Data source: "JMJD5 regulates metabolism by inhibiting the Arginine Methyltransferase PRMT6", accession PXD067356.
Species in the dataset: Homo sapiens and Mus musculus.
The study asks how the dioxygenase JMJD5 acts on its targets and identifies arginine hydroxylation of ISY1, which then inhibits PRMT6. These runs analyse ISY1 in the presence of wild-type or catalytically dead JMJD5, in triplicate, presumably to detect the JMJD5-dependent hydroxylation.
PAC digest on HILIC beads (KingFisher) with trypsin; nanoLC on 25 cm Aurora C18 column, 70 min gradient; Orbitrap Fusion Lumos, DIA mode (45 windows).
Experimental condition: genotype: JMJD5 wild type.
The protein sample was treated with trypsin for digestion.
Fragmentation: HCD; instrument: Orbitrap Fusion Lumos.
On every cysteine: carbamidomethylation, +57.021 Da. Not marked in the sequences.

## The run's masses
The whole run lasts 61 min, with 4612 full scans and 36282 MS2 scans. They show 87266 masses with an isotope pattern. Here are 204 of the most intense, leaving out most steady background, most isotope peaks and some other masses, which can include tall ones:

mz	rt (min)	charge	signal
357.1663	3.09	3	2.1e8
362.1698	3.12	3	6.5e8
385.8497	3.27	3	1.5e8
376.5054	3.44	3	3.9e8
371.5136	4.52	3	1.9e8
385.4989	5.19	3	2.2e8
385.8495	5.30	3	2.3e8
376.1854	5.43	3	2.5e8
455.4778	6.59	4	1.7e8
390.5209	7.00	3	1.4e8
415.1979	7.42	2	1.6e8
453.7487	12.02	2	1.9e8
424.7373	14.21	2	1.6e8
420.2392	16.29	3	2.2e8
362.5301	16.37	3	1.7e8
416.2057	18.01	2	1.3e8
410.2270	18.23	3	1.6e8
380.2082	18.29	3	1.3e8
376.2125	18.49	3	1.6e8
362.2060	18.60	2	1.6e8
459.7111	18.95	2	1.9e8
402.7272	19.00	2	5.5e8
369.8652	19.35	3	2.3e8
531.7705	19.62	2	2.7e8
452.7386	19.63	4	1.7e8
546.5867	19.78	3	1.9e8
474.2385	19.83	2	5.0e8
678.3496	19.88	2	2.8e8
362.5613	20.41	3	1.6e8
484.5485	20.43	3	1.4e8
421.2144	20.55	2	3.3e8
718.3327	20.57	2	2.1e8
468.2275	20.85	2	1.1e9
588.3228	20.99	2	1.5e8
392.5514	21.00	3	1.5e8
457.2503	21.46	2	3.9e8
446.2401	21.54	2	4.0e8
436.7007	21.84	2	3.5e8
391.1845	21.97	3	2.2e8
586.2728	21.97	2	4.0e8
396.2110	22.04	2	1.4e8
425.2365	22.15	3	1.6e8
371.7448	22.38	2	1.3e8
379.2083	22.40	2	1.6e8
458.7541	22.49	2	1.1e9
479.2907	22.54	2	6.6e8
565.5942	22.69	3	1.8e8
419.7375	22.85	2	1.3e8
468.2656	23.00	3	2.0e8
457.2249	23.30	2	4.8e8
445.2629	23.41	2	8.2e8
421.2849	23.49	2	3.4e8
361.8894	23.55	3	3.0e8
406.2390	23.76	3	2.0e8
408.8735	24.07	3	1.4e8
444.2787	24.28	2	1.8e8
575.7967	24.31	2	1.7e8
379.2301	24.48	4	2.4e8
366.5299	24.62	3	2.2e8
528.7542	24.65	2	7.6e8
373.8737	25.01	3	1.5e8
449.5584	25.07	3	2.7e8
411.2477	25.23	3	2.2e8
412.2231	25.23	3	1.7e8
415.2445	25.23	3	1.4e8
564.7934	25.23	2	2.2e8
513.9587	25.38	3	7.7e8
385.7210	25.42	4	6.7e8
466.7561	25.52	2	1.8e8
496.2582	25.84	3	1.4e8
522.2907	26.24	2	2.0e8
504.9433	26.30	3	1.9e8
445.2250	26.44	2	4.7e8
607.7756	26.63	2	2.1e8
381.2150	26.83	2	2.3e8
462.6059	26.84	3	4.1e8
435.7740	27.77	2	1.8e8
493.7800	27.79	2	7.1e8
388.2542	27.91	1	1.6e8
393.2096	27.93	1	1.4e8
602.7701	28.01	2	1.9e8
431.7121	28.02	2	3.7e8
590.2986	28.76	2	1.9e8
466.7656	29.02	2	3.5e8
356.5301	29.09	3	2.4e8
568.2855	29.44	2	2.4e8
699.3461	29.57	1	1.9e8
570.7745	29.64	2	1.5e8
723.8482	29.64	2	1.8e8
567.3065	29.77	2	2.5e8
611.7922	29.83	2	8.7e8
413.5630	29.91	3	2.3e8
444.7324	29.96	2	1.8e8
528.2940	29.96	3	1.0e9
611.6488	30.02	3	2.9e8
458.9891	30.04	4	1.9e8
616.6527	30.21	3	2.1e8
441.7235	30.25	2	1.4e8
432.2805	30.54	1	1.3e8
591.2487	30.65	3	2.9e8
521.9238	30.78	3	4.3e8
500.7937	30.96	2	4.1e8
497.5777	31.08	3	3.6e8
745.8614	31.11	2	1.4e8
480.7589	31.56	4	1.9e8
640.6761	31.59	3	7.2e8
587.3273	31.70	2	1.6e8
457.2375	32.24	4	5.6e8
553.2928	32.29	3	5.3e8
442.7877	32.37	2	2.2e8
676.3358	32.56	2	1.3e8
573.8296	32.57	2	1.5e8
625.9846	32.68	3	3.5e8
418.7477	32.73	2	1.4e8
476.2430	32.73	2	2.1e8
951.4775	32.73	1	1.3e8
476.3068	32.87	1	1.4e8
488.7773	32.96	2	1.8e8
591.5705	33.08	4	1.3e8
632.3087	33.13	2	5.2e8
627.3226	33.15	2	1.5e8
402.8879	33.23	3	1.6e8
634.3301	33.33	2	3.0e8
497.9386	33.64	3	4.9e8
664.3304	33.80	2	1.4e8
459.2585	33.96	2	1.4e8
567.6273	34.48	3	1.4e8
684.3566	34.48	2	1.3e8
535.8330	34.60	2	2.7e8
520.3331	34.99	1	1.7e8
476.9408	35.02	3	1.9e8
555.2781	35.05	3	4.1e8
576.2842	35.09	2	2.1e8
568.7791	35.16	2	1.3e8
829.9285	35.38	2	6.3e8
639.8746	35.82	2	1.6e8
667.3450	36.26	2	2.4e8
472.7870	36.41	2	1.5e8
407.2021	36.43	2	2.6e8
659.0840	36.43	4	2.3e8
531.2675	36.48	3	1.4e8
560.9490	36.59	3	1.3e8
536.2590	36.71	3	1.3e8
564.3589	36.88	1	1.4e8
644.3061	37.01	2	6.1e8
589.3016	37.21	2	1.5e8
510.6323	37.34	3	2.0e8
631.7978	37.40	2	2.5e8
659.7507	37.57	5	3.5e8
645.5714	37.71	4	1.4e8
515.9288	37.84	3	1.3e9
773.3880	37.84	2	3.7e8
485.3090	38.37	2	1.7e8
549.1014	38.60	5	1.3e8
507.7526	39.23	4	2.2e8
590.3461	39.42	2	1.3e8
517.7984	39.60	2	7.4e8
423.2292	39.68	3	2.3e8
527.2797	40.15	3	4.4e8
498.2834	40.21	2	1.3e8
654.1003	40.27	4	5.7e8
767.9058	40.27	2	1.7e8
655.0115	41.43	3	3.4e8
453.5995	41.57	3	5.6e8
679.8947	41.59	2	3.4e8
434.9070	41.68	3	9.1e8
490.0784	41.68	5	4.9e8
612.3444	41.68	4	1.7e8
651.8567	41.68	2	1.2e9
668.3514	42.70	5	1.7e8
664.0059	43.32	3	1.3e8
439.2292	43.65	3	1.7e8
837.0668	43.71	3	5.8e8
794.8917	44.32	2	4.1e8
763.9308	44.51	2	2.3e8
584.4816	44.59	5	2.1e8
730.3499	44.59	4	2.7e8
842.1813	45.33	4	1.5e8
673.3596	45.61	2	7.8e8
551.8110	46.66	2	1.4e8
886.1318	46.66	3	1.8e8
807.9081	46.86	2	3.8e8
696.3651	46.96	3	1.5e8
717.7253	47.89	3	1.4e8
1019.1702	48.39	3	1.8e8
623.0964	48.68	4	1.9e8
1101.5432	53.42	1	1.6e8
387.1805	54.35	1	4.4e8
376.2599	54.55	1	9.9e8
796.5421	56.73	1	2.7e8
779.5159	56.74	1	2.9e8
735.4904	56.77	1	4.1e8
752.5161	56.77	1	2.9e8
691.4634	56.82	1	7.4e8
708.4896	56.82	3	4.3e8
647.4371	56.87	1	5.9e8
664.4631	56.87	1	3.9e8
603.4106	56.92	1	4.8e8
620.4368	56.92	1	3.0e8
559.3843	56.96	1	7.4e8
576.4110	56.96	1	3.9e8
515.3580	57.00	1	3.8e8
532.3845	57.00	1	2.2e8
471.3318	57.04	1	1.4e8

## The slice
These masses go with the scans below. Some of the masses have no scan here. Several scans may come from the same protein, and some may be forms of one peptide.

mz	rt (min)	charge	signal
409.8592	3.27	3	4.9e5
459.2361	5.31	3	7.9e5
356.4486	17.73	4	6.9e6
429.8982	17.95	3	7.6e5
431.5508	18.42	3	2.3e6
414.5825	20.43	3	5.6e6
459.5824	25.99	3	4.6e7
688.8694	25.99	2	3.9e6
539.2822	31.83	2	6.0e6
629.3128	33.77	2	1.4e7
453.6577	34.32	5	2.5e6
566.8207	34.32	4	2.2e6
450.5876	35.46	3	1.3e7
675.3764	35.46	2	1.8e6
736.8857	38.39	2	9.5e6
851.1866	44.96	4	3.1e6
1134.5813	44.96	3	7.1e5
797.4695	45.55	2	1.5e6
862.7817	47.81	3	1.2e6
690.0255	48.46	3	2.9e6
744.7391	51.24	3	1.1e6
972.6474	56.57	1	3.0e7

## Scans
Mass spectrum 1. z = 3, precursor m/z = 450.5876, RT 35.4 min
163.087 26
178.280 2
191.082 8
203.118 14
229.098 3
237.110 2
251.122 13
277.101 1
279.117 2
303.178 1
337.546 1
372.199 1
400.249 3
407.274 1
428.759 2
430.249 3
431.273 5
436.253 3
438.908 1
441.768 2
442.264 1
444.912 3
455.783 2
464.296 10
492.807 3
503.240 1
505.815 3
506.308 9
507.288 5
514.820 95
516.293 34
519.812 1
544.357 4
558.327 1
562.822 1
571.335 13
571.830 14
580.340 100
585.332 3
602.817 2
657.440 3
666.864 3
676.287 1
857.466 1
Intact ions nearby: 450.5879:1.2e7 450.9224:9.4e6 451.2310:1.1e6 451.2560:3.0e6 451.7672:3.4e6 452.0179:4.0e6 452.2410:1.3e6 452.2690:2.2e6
Fragment matches: y3 +QRK (431.273) | y4 +L (544.357) | y5 +L (657.440) | y6++ +R (407.274) | y7++ +N (464.296) | y8++ +T (514.820) | y9++ +M (580.340) | b1 +[+43.0058]-F (191.082) | y7-NH3++ (455.783) | y8-H2O++ (505.815) | y8-NH3++ (506.308) | y9-H2O++ (571.335) | y9-NH3++ (571.830) | b5-NH3 (676.287) | a1 (163.087) | prec-NH3+++ (444.912) | int. TNR (372.199) | int. MTNR (503.240)
Sequence: [+43.0058]-FMTNRLLQRK
Estimated confidence: very likely, 90%
Source protein: Small ribosomal subunit protein eS24 (RPS24, P62847)

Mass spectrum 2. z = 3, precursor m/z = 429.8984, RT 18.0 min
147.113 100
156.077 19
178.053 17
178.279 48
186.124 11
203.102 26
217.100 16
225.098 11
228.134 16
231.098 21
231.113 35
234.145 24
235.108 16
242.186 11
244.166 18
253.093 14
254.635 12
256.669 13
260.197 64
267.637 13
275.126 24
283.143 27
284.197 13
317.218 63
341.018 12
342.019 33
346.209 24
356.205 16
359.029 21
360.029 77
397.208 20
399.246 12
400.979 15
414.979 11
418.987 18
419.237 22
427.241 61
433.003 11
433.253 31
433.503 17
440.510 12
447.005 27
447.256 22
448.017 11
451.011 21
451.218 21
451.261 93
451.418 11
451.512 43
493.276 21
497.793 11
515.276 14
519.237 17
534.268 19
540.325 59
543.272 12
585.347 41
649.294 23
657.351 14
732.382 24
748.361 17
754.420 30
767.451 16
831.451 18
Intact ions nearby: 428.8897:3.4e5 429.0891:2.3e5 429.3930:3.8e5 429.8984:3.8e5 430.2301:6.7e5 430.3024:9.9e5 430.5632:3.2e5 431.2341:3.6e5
Fragment matches: y1 +K (147.113) | y2 +S (234.145) | y3 +Y (397.208) | y4 +H (534.268) | y4++ (267.637) | y5 +D (649.294) | y6 +V (748.361) | b3 +ARQ (356.205) | b4 +A (427.241) | b5 +L (540.325) | b7 +VD (754.420) | a4 (399.246) | int. ALV (284.197)
Sequence: ARQALVDHYSK
Estimated confidence: near certain, 99%
Source protein: Gamma-tubulin complex component 6 (TUBGCP6, Q96RT7)

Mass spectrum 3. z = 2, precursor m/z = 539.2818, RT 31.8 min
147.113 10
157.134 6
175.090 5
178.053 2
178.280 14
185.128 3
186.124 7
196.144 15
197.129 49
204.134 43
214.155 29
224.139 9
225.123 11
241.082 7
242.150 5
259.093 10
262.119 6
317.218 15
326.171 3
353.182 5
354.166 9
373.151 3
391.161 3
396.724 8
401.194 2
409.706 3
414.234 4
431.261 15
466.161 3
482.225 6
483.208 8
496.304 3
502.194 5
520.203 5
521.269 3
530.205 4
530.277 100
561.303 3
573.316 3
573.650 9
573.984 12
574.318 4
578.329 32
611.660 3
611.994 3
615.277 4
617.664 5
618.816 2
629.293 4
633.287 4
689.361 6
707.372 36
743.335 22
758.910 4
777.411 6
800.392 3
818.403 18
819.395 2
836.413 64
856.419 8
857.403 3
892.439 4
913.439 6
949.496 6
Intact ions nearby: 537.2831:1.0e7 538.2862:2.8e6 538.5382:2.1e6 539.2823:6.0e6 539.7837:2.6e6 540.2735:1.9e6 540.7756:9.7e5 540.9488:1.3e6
Fragment matches: y1 +K (147.113) | y2 +G (204.134) | y3 +I (317.218) | y4 +N (431.261) | y5 +F (578.329) | y6 +E (707.372) | y7 +E (836.413) | y8 +I (949.496) | b2 +QI (242.150) | y2-H2O (186.124) | y4-NH3 (414.234) | y5-NH3 (561.303) | y6-H2O (689.361) | y7-H2O (818.403) | y7-NH3 (819.395) | y7-H2O++ (409.706) | b2-H2O (224.139) | b2-NH3 (225.123) | b3-H2O (353.182) | b3-NH3 (354.166) | b4-H2O (482.225) | b4-NH3 (483.208) | b5-H2O (629.293) | b6-H2O (743.335) | b7-H2O (856.419) | b7-NH3 (857.403) | b8-H2O (913.439) | a2 (214.155) | prec-H2O++ (530.277) | int. EE-H2O (241.082) | int. EE (259.093) | int. FN (262.119) | int. EFN-H2O (373.151) | int. EFN (391.161) | int. EEFN (520.203)
Sequence: QIEEFNIGK
Estimated confidence: near certain, 99%
Source protein: Small ribosomal subunit protein uS9m (MRPS9, P82933)

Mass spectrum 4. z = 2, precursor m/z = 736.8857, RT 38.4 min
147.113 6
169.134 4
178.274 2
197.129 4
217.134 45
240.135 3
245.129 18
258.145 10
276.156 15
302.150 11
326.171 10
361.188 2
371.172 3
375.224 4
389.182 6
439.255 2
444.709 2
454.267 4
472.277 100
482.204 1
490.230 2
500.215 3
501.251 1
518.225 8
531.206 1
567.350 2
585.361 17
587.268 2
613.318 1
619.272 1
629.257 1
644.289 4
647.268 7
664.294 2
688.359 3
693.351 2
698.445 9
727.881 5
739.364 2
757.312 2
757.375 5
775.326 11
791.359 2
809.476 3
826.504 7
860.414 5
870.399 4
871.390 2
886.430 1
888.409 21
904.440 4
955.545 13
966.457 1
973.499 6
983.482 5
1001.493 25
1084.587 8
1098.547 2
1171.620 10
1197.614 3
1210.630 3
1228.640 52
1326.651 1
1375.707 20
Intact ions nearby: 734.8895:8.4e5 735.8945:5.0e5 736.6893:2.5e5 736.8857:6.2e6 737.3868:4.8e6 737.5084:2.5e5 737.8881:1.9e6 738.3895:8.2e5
Fragment matches: none made
Sequence: none found

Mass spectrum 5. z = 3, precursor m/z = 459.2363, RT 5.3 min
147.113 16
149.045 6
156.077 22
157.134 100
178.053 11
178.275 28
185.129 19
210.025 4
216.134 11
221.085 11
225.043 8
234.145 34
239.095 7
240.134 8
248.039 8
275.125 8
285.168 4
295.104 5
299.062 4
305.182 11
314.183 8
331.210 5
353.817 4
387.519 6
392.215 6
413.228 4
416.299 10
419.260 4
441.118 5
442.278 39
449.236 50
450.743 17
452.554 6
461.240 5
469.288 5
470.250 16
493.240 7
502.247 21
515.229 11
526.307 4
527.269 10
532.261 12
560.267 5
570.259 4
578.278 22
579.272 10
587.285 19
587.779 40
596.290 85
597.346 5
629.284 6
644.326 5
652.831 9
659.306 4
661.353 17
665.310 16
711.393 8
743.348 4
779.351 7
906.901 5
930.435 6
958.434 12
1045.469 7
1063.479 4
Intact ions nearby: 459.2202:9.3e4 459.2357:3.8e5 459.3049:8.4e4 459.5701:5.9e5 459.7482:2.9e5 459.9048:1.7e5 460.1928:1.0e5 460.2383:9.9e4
Fragment matches: y1 +K (147.113) | y2 +S (234.145) | y3 +A (305.182) | y4 +S (392.215) | y5 +G (449.236) | y6 +E (578.278) | y7 +S (665.310) | y8 +N (779.351) | y10++ +RQ (532.261) | y11++ +Q (596.290) | y12++ +L (652.831) | b2 +AL (185.129) | b4 +QR (469.288) | b5 +Q (597.346) | b6 +N (711.393) | y2-H2O (216.134) | y6-H2O (560.267) | y11-H2O++ (587.285) | y11-NH3++ (587.779) | a2 (157.134) | int. QR (285.168) | int. QRQ (413.228) | int. LQRQ (526.307) | int. QRQN (527.269)
Sequence: ALQRQNSEGSASK
Estimated confidence: near certain, 99%
Source protein: ERBB receptor feedback inhibitor 1 (ERRFI1, Q9UJM3)

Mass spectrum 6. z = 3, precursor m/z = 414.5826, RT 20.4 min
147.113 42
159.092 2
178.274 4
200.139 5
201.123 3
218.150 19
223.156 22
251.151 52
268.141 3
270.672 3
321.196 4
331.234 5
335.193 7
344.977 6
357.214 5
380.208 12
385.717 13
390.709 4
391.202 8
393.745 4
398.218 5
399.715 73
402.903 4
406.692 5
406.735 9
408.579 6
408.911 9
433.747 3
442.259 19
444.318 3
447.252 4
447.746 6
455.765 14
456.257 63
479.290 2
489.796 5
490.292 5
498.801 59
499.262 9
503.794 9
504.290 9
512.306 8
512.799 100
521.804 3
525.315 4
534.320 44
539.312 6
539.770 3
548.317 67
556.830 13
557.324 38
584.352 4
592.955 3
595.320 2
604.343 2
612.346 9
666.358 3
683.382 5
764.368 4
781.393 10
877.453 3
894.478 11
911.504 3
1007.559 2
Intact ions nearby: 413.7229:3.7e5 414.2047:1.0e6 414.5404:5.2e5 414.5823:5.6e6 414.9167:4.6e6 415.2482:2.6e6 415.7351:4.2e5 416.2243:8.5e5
Fragment matches: y1 +K (147.113) | y2 +A (218.150) | y3 +L (331.234) | y4 +I (444.318) | y8++ (479.290) | b4++ (270.672) | b5++ +E (335.193) | b6++ +E (399.715) | b7 +I (911.504) | b7++ (456.257) | b8++ +L (512.799) | b9++ +A (548.317) | y2-H2O (200.139) | y2-NH3 (201.123) | b2-NH3 (268.141) | b6-NH3 (781.393) | b6-H2O++ (390.709) | b6-NH3++ (391.202) | b7-NH3 (894.478) | b7-H2O++ (447.252) | b7-NH3++ (447.746) | b8-NH3 (1007.559) | b8-H2O++ (503.794) | b8-NH3++ (504.290) | b9-H2O++ (539.312) | prec-H2O+++ (408.579) | prec-NH3+++ (408.911)
Sequence: QRVREEILAK
Estimated confidence: near certain, 99%
Source protein: 5'-3' exoribonuclease 2 (XRN2, Q9H0D6)

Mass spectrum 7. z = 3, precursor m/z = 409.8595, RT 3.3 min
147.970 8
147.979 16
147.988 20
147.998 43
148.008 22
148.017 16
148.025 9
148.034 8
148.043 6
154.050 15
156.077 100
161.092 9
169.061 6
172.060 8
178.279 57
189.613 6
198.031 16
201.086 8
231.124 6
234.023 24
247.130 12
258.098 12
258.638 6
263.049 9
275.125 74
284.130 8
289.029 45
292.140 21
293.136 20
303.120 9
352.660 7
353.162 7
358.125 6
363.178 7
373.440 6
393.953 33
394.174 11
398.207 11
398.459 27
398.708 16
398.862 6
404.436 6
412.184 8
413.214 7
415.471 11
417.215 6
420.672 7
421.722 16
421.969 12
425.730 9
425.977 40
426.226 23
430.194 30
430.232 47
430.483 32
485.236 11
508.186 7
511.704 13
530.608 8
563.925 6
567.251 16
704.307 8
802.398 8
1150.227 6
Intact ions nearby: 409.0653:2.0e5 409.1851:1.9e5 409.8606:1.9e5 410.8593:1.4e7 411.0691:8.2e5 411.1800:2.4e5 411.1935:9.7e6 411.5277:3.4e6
Fragment matches: none made
Sequence: no confident match

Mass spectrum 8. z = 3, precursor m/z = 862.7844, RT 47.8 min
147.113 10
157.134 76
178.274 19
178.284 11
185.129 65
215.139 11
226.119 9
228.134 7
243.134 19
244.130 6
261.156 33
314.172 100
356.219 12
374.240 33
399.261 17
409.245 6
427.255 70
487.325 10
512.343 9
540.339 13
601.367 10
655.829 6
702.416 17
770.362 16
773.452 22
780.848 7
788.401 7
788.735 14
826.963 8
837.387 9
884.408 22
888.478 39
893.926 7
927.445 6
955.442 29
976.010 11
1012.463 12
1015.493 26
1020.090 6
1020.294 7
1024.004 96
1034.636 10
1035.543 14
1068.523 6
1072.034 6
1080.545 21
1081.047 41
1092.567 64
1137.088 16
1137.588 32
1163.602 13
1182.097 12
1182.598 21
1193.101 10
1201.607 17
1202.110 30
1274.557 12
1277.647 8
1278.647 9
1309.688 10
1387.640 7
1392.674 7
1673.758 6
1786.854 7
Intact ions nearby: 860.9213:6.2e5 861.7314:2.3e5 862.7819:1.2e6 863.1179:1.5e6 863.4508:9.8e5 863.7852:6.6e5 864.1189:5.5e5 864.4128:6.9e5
Fragment matches: y1 +K (147.113) | y2 +N (261.156) | y3 +L (374.240) | y4 +I (487.325) | y5 +N (601.367) | y6 +T (702.416) | y7 +A (773.452) | y8 +D (888.478) | y9 +F (1035.543) | y10 +G (1092.567) | y11 +A (1163.602) | y12 +N (1277.647) | y13 +D (1392.674) | y18++ (1024.004) | y19++ +I (1080.545) | y20++ +I (1137.088) | y21++ +E (1201.607) | b2 +AL (185.129) | b3 +E (314.172) | b4 +I (427.255) | b5 +I (540.339) | b9 (1034.636) | b11 +CD (1309.688) | y2-NH3 (244.130) | y18-NH3++ (1015.493) | y19-NH3++ (1072.034) | y21-NH3++ (1193.101) | b4-H2O (409.245) | a2 (157.134) | a4 (399.261) | a5 (512.343) | int. LE-CO (215.139) | int. NI (228.134) | int. LE (243.134) | int. LEI (356.219) | int. PRQLCD (770.362) | y19++ isotope (1081.047) | y20++ isotope (1137.588) | y21++ isotope (1202.110) | y12 isotope (1278.647)
Sequence: ALEIIPRQLCDNAGFDATNILNK
Estimated confidence: near certain, 99%
Source protein: T-complex protein 1 subunit eta (CCT7, Q99832)

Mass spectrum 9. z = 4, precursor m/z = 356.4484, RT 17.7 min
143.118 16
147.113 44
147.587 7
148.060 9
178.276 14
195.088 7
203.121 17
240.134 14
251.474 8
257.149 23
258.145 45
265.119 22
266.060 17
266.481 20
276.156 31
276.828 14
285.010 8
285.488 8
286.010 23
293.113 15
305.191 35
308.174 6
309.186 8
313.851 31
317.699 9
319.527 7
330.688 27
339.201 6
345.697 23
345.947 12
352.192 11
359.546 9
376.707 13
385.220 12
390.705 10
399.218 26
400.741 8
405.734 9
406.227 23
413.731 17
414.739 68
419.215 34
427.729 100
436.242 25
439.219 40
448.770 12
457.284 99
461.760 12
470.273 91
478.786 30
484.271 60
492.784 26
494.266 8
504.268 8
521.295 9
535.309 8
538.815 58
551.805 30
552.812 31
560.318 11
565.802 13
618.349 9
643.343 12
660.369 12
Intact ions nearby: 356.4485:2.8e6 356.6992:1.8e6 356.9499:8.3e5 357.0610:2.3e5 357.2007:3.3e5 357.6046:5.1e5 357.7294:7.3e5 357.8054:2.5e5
Fragment matches: y1 +K (147.113) | y2 +E (276.156) | y3 +Y (439.219) | b4 (521.295) | b5++ +R (339.201) | b7++ +HG (436.242) | b8++ +L (492.784) | y2-H2O (258.145) | b4-NH3 (504.268) | b5-NH3 (660.369) | b5-NH3++ (330.688) | b6-NH3++ (399.218) | b7-NH3++ (427.729) | b8-NH3++ (484.271) | b9-NH3++ (565.802) | prec-NH3++++ (352.192) | int. HGL (308.174)
Sequence: [+43.0058]-HRLARHGLYEK
Estimated confidence: toss-up, 45%
Source protein: Small ribosomal subunit protein eS24 (RPS24, P62847), if the peptide is right

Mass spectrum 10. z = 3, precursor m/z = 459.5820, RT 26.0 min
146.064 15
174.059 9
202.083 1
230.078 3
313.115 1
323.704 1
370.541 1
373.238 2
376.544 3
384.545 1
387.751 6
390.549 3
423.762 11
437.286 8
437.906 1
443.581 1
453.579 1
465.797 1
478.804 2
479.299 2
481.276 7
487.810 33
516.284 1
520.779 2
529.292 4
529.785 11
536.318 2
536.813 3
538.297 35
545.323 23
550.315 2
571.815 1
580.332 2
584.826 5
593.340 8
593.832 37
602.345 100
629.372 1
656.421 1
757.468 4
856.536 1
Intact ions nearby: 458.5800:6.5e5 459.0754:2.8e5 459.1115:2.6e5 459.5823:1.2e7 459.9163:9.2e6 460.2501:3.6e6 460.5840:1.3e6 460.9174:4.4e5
Fragment matches: y6++ (387.751) | y7++ +V (437.286) | y8++ +T (487.810) | y9++ +D (545.323) | y10++ +N (602.345) | b1 +[+42.0106]-M (174.059) | y5-NH3 (656.421) | y6-NH3 (757.468) | y7-NH3 (856.536) | y8-H2O++ (478.804) | y8-NH3++ (479.299) | y9-H2O++ (536.318) | y9-NH3++ (536.813) | y10-H2O++ (593.340) | y10-NH3++ (593.832) | a1 (146.064) | prec-H2O+++ (453.579) | int. ND-CO (202.083) | int. ND (230.078)
Sequence: [+42.0106]-MNDTVTIRTRK
Estimated confidence: very likely, 90%
Not ruled out: [+42.0106]-MNDTVTLRTRK [long shot, 10%]
Source protein: Small ribosomal subunit protein eS24 (RPS24, P62847)

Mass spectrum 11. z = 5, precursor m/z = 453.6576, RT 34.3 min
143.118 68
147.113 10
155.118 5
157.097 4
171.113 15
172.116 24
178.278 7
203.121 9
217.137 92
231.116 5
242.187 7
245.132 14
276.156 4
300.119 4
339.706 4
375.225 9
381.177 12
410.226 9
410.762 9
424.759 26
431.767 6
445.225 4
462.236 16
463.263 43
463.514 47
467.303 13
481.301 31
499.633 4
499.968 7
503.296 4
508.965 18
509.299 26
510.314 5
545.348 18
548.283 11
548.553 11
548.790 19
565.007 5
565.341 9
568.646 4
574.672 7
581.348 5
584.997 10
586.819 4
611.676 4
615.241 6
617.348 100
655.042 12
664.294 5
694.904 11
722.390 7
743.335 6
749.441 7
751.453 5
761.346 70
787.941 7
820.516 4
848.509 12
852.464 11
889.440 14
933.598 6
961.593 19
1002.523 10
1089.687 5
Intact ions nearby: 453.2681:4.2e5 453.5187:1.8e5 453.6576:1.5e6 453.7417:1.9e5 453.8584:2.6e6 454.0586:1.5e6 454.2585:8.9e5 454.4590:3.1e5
Fragment matches: y1 +K (147.113) | y2 +E (276.156) | y3 +W (462.236) | y5 +SD (664.294) | y6 +P (761.346) | y6++ (381.177) | y7 +K (889.440) | y7++ (445.225) | y8 +L (1002.523) | y10++ +AV (586.819) | y16+++ (584.997) | y17+++ +P (617.348) | y18+++ +L (655.042) | b2 +AV (171.113) | y6-H2O (743.335) | a2 (143.118) | int. PSD (300.119) | int. PGARK (510.314) | int. PSDWE (615.241)
Sequence: AVMLPGARKPAAVLKPSDWEK
Estimated confidence: near certain, 99%
Source protein: 5'-3' exoribonuclease 2 (XRN2, Q9H0D6)

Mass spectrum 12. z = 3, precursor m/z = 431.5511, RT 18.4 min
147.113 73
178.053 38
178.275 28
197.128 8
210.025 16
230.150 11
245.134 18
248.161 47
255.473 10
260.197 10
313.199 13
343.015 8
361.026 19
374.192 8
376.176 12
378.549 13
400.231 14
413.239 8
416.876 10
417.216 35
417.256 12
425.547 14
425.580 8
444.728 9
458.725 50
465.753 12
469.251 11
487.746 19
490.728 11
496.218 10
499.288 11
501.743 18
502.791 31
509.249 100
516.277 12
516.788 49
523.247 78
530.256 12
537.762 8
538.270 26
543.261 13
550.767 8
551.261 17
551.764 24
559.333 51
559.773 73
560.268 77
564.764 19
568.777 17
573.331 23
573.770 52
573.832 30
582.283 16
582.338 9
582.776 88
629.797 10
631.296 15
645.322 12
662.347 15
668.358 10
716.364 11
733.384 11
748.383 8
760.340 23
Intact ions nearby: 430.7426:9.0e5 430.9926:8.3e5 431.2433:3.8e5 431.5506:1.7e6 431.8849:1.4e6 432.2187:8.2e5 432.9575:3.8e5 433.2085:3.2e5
Fragment matches: y1 +K (147.113) | y2 +T (248.161) | y5 +ERE (662.347) | y6 +A (733.384) | y8++ +SC (490.728) | y9++ +R (568.777) | b2 +[+43.0058]-IR (313.199) | b3 +S (400.231) | b5 +CA (631.296) | b6 +E (760.340) | b7++ +R (458.725) | b8++ +E (523.247) | b9++ +T (573.770) | y2-H2O (230.150) | y4-NH3 (516.277) | y5-NH3 (645.322) | y6-NH3 (716.364) | y9-H2O++ (559.773) | b9-H2O++ (564.764) | prec-H2O+++ (425.547)
Sequence: [+43.0058]-IRSCAERETK
Estimated confidence: very likely, 90%
Source protein: Protein FRG1 (FRG1, Q14331)

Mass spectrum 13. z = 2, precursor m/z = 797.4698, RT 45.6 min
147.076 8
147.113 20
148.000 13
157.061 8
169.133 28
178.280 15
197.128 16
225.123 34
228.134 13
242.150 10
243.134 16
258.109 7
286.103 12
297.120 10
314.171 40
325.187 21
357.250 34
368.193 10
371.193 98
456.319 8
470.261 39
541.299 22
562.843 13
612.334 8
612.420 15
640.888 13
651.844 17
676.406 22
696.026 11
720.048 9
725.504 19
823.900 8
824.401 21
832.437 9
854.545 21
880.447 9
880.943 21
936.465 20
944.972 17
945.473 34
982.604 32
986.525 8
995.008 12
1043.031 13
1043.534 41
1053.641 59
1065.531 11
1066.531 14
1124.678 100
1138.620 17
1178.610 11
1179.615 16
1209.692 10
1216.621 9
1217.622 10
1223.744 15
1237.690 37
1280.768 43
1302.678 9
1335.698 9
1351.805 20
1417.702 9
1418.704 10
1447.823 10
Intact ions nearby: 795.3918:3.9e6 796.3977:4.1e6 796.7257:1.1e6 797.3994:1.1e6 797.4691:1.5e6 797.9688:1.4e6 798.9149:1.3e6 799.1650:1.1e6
Fragment matches: y1 +K (147.113) | y3 +PL (357.250) | y4 +V (456.319) | y5 +R (612.420) | y6 +I (725.504) | y7 +E (854.545) | y8 +Q (982.604) | y9 +A (1053.641) | y10 +A (1124.678) | y10++ (562.843) | y11 +V (1223.744) | y12 +G (1280.768) | y12++ (640.888) | y13 +A (1351.805) | y13++ (676.406) | b2 +[+42.0106]-SI (243.134) | b3 +A (314.171) | b4 +G (371.193) | b5 +V (470.261) | b6 +A (541.299) | b7 +A (612.334) | b11 (1138.620) | b12 +V (1237.690) | b14 +PL (1447.823) | b2-H2O (225.123) | a12 (1209.692) | int. VP-CO (169.133) | int. VP (197.128) | int. AGV (228.134) | int. IAG (242.150) | int. QE (258.109)
Sequence: [+42.0106]-SIAGVAAQEIRVPLK
Estimated confidence: near certain, 99%
Source protein: ERBB receptor feedback inhibitor 1 (ERRFI1, Q9UJM3)

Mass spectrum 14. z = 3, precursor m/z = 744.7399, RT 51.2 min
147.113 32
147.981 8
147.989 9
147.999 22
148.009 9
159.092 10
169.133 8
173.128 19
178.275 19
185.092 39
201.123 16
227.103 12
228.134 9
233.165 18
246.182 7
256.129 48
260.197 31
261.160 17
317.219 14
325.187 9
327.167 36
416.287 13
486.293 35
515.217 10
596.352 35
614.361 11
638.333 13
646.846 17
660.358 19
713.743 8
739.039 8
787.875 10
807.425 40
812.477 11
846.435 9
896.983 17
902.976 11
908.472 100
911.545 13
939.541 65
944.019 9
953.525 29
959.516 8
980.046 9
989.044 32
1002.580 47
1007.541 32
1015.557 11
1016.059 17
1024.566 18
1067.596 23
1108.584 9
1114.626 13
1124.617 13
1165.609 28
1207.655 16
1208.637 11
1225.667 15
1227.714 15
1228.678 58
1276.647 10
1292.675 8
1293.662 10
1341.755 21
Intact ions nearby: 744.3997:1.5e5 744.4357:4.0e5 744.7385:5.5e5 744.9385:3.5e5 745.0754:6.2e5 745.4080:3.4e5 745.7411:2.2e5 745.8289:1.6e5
Fragment matches: y1 +K (147.113) | y2 +V (246.182) | y3 +A (317.219) | y4 +V (416.287) | y6 +ED (660.358) | y7 +F (807.425) | y8 +T (908.472) | y9 +V (1007.541) | y10 +T (1108.584) | y11 +G (1165.609) | y12 +Q (1293.662) | y16++ (896.983) | y17++ +L (953.525) | y18++ +A (989.044) | y19++ +A (1024.566) | b2 +[+42.0106]-AA (185.092) | b3 +A (256.129) | b4 +A (327.167) | b6 +LR (596.352) | b9 +FPV (939.541) | b10 +Q (1067.596) | b11 +G (1124.617) | b12 +T (1225.667) | y12-NH3 (1276.647) | y12-H2O++ (638.333) | y18-H2O++ (980.046) | y19-H2O++ (1015.557) | b12-H2O (1207.655) | b12-NH3 (1208.637) | a3 (228.134) | a9 (911.545) | int. TV-CO (173.128) | int. TV (201.123) | int. PVQ (325.187) | y19-H2O++ isotope (1016.059)
Sequence: [+42.0106]-AAAALRFPVQGTVTFEDVAVK
Estimated confidence: near certain, 99%
Source protein: Zinc finger protein 552 (ZNF552, Q9H707)

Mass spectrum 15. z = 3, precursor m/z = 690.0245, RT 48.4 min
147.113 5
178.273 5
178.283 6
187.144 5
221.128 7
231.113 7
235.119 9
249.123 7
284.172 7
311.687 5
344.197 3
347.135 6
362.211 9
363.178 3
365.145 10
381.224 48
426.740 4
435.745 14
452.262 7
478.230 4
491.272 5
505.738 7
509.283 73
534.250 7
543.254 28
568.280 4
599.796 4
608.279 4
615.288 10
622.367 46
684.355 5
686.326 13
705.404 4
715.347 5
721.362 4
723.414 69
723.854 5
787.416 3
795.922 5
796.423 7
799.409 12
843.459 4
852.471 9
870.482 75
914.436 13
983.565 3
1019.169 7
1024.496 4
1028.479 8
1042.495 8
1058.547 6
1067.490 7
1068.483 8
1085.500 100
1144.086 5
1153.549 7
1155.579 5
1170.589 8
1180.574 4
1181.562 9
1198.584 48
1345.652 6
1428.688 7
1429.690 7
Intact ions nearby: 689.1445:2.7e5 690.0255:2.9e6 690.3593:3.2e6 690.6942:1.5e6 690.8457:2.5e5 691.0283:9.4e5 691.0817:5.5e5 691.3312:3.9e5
Fragment matches: y1 +K (147.113) | y2 +H (284.172) | y3 +P (381.224) | y4 +A (452.262) | y5 +G (509.283) | y6 +L (622.367) | y6++ (311.687) | y7 +T (723.414) | y7++ (362.211) | y8 +F (870.482) | y8++ (435.745) | y9 +L (983.565) | y15++ (795.922) | y16++ +I (852.471) | b3 +[+43.0058]-GTY (365.145) | b4 +I (478.230) | b5 +H (615.288) | b6 +A (686.326) | b7 +L (799.409) | b8 +D (914.436) | b9 +N (1028.479) | b10 +G (1085.500) | b10++ (543.254) | b11 +L (1198.584) | b11++ (599.796) | b12 +F (1345.652) | b13++ +T (723.854) | y7-H2O (705.404) | y8-H2O++ (426.740) | y15-NH3++ (787.416) | y16-H2O++ (843.459) | b3-H2O (347.135) | b9-H2O++ (505.738) | b10-H2O (1067.490) | b10-NH3 (1068.483) | b10-H2O++ (534.250) | b11-H2O (1180.574) | b11-NH3 (1181.562) | b13-H2O (1428.688) | b13-NH3++ (715.347) | a11 (1170.589) | prec-NH3+++ (684.355) | int. FT-CO (221.128) | int. FT-H2O (231.113) | int. PH (235.119) | int. FT (249.123) | int. GAPH (363.178) | y15++ isotope (796.423) | b13-H2O isotope (1429.690)
Sequence: [+43.0058]-GTYIHALDNGLFTLGAPHK
Estimated confidence: likely, 80%
Source protein: Protein FRG1 (FRG1, Q14331), if the peptide is right

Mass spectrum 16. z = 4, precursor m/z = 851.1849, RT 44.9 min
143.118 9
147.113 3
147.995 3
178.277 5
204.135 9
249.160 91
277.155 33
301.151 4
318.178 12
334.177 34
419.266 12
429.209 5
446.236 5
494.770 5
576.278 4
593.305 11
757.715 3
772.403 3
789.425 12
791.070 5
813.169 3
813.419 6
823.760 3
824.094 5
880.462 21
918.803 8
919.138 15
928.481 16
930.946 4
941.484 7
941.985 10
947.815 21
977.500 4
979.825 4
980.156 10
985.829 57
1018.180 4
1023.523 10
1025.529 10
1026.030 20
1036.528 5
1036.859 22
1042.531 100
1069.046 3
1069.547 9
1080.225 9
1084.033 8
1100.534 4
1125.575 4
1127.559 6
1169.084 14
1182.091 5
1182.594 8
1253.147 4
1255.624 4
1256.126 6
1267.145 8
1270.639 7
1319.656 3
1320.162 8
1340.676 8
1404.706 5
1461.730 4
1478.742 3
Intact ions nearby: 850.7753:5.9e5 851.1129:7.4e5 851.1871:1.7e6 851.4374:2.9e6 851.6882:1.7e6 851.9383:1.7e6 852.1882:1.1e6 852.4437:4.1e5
Fragment matches: y1 +K (147.113) | y2 +G (204.135) | y3 +N (318.178) | y4 +Q (446.236) | y5 +F (593.305) | y7 +PV (789.425) | y16++ (928.481) | y20+++ (757.715) | y22+++ +VV (823.760) | y24+++ +GL (880.462) | y25+++ +D (918.803) | y26+++ +S (947.815) | y27+++ +N (985.829) | y28+++ +I (1023.523) | y29+++ +G (1042.531) | y30+++ +L (1080.225) | b2 +YL (277.155) | b3 +G (334.177) | b27++ (1478.742) | y3-NH3 (301.151) | y4-NH3 (429.209) | y5-NH3 (576.278) | y7-NH3 (772.403) | y20-NH3++ (1127.559) | a2 (249.160) | y22+++ isotope (824.094) | y25+++ isotope (919.138)
Sequence: YLGINSDGLVVGRSDAIGPREQWEPVFQNGK
Estimated confidence: near certain, 99%
Source protein: Protein FRG1 (FRG1, Q14331)

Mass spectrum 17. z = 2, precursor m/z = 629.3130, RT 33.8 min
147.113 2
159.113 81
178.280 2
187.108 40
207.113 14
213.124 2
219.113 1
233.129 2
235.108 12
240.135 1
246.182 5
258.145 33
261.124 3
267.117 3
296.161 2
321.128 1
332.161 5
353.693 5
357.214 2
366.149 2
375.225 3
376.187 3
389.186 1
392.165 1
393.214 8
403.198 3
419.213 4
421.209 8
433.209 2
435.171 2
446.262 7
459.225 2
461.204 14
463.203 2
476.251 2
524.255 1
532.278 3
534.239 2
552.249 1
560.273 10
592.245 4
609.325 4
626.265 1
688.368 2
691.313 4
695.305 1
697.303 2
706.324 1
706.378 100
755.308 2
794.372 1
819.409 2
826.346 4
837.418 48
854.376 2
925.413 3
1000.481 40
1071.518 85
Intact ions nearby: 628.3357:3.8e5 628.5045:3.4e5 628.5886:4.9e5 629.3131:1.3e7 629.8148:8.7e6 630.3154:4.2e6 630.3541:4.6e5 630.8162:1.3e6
Fragment matches: y1 +K (147.113) | y2 +V (246.182) | y3 +E (375.225) | y4 +A (446.262) | y5 +Y (609.325) | y6 +P (706.378) | y6++ (353.693) | y7 +M (837.418) | y7++ (419.213) | y8 +Y (1000.481) | y9 +A (1071.518) | b2 +SV (187.108) | b3 +A (258.145) | b4 +Y (421.209) | b5 +M (552.249) | y3-H2O (357.214) | y5-H2O++ (296.161) | y6-H2O (688.368) | y7-H2O (819.409) | b3-H2O (240.135) | b4-H2O (403.198) | b5-H2O (534.239) | a2 (159.113) | a4 (393.214) | a5 (524.255) | int. AY-CO (207.113) | int. PY-CO (233.129) | int. AY (235.108) | int. PY (261.124) | int. PYA (332.161) | int. AYM (366.149) | int. YMP (392.165) | int. PYAE (461.204) | int. AYMP (463.203) | int. PYAEV (560.273)
Sequence: SVAYMPYAEVK
Estimated confidence: near certain, 99%
Source protein: Nuclear receptor co-repressor 1 (Ncor1, Q3UV08, Mus musculus)

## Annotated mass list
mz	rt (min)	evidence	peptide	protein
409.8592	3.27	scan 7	unassigned	-
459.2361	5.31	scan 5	ALQRQNSEGSASK	ERRFI1
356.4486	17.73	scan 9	[+43.0058]-HRLARHGLYEK (only a guess)	RPS24, if the peptide is right
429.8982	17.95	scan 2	ARQALVDHYSK	TUBGCP6
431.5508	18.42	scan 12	[+43.0058]-IRSCAERETK	FRG1
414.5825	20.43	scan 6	QRVREEILAK	XRN2
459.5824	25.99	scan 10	[+42.0106]-MNDTVTIRTRK	RPS24
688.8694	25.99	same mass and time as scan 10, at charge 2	[+42.0106]-MNDTVTIRTRK	RPS24
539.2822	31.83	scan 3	QIEEFNIGK	MRPS9
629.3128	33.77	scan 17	SVAYMPYAEVK	Ncor1
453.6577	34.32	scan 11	AVMLPGARKPAAVLKPSDWEK	XRN2
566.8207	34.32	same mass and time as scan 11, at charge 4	AVMLPGARKPAAVLKPSDWEK	XRN2
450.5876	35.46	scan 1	[+43.0058]-FMTNRLLQRK	RPS24
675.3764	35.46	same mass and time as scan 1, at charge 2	[+43.0058]-FMTNRLLQRK	RPS24
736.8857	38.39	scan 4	unassigned	-
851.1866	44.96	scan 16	YLGINSDGLVVGRSDAIGPREQWEPVFQNGK	FRG1
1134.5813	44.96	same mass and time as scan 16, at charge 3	YLGINSDGLVVGRSDAIGPREQWEPVFQNGK	FRG1
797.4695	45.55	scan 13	[+42.0106]-SIAGVAAQEIRVPLK	ERRFI1
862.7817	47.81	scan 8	ALEIIPRQLCDNAGFDATNILNK	CCT7
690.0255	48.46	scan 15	[+43.0058]-GTYIHALDNGLFTLGAPHK (uncertain)	FRG1, if the peptide is right
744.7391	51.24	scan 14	[+42.0106]-AAAALRFPVQGTVTFEDVAVK	ZNF552
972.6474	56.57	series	likely an ethoxylated polymer, one of a series 44.026 Da apart in neutral mass	-

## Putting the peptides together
- Scans 1 and 10: 2 peptides of Small ribosomal subunit protein eS24 (RPS24, P62847). These scans cover residues 1-21 of its 133 residues. Scan 9 may belong here too.
- Scans 5 and 13: 2 peptides of ERBB receptor feedback inhibitor 1 (ERRFI1, Q9UJM3). These scans cover residues 2-16 and 363-375 of its 462 residues.
- Scans 6 and 11: 2 peptides of 5'-3' exoribonuclease 2 (XRN2, Q9H0D6). These scans cover residues 133-142 and 768-788 of its 950 residues.
- Scans 12 and 16: 2 peptides of Protein FRG1 (FRG1, Q14331). These scans cover residues 116-146 and 180-189 of its 258 residues. Scan 15 may belong here too.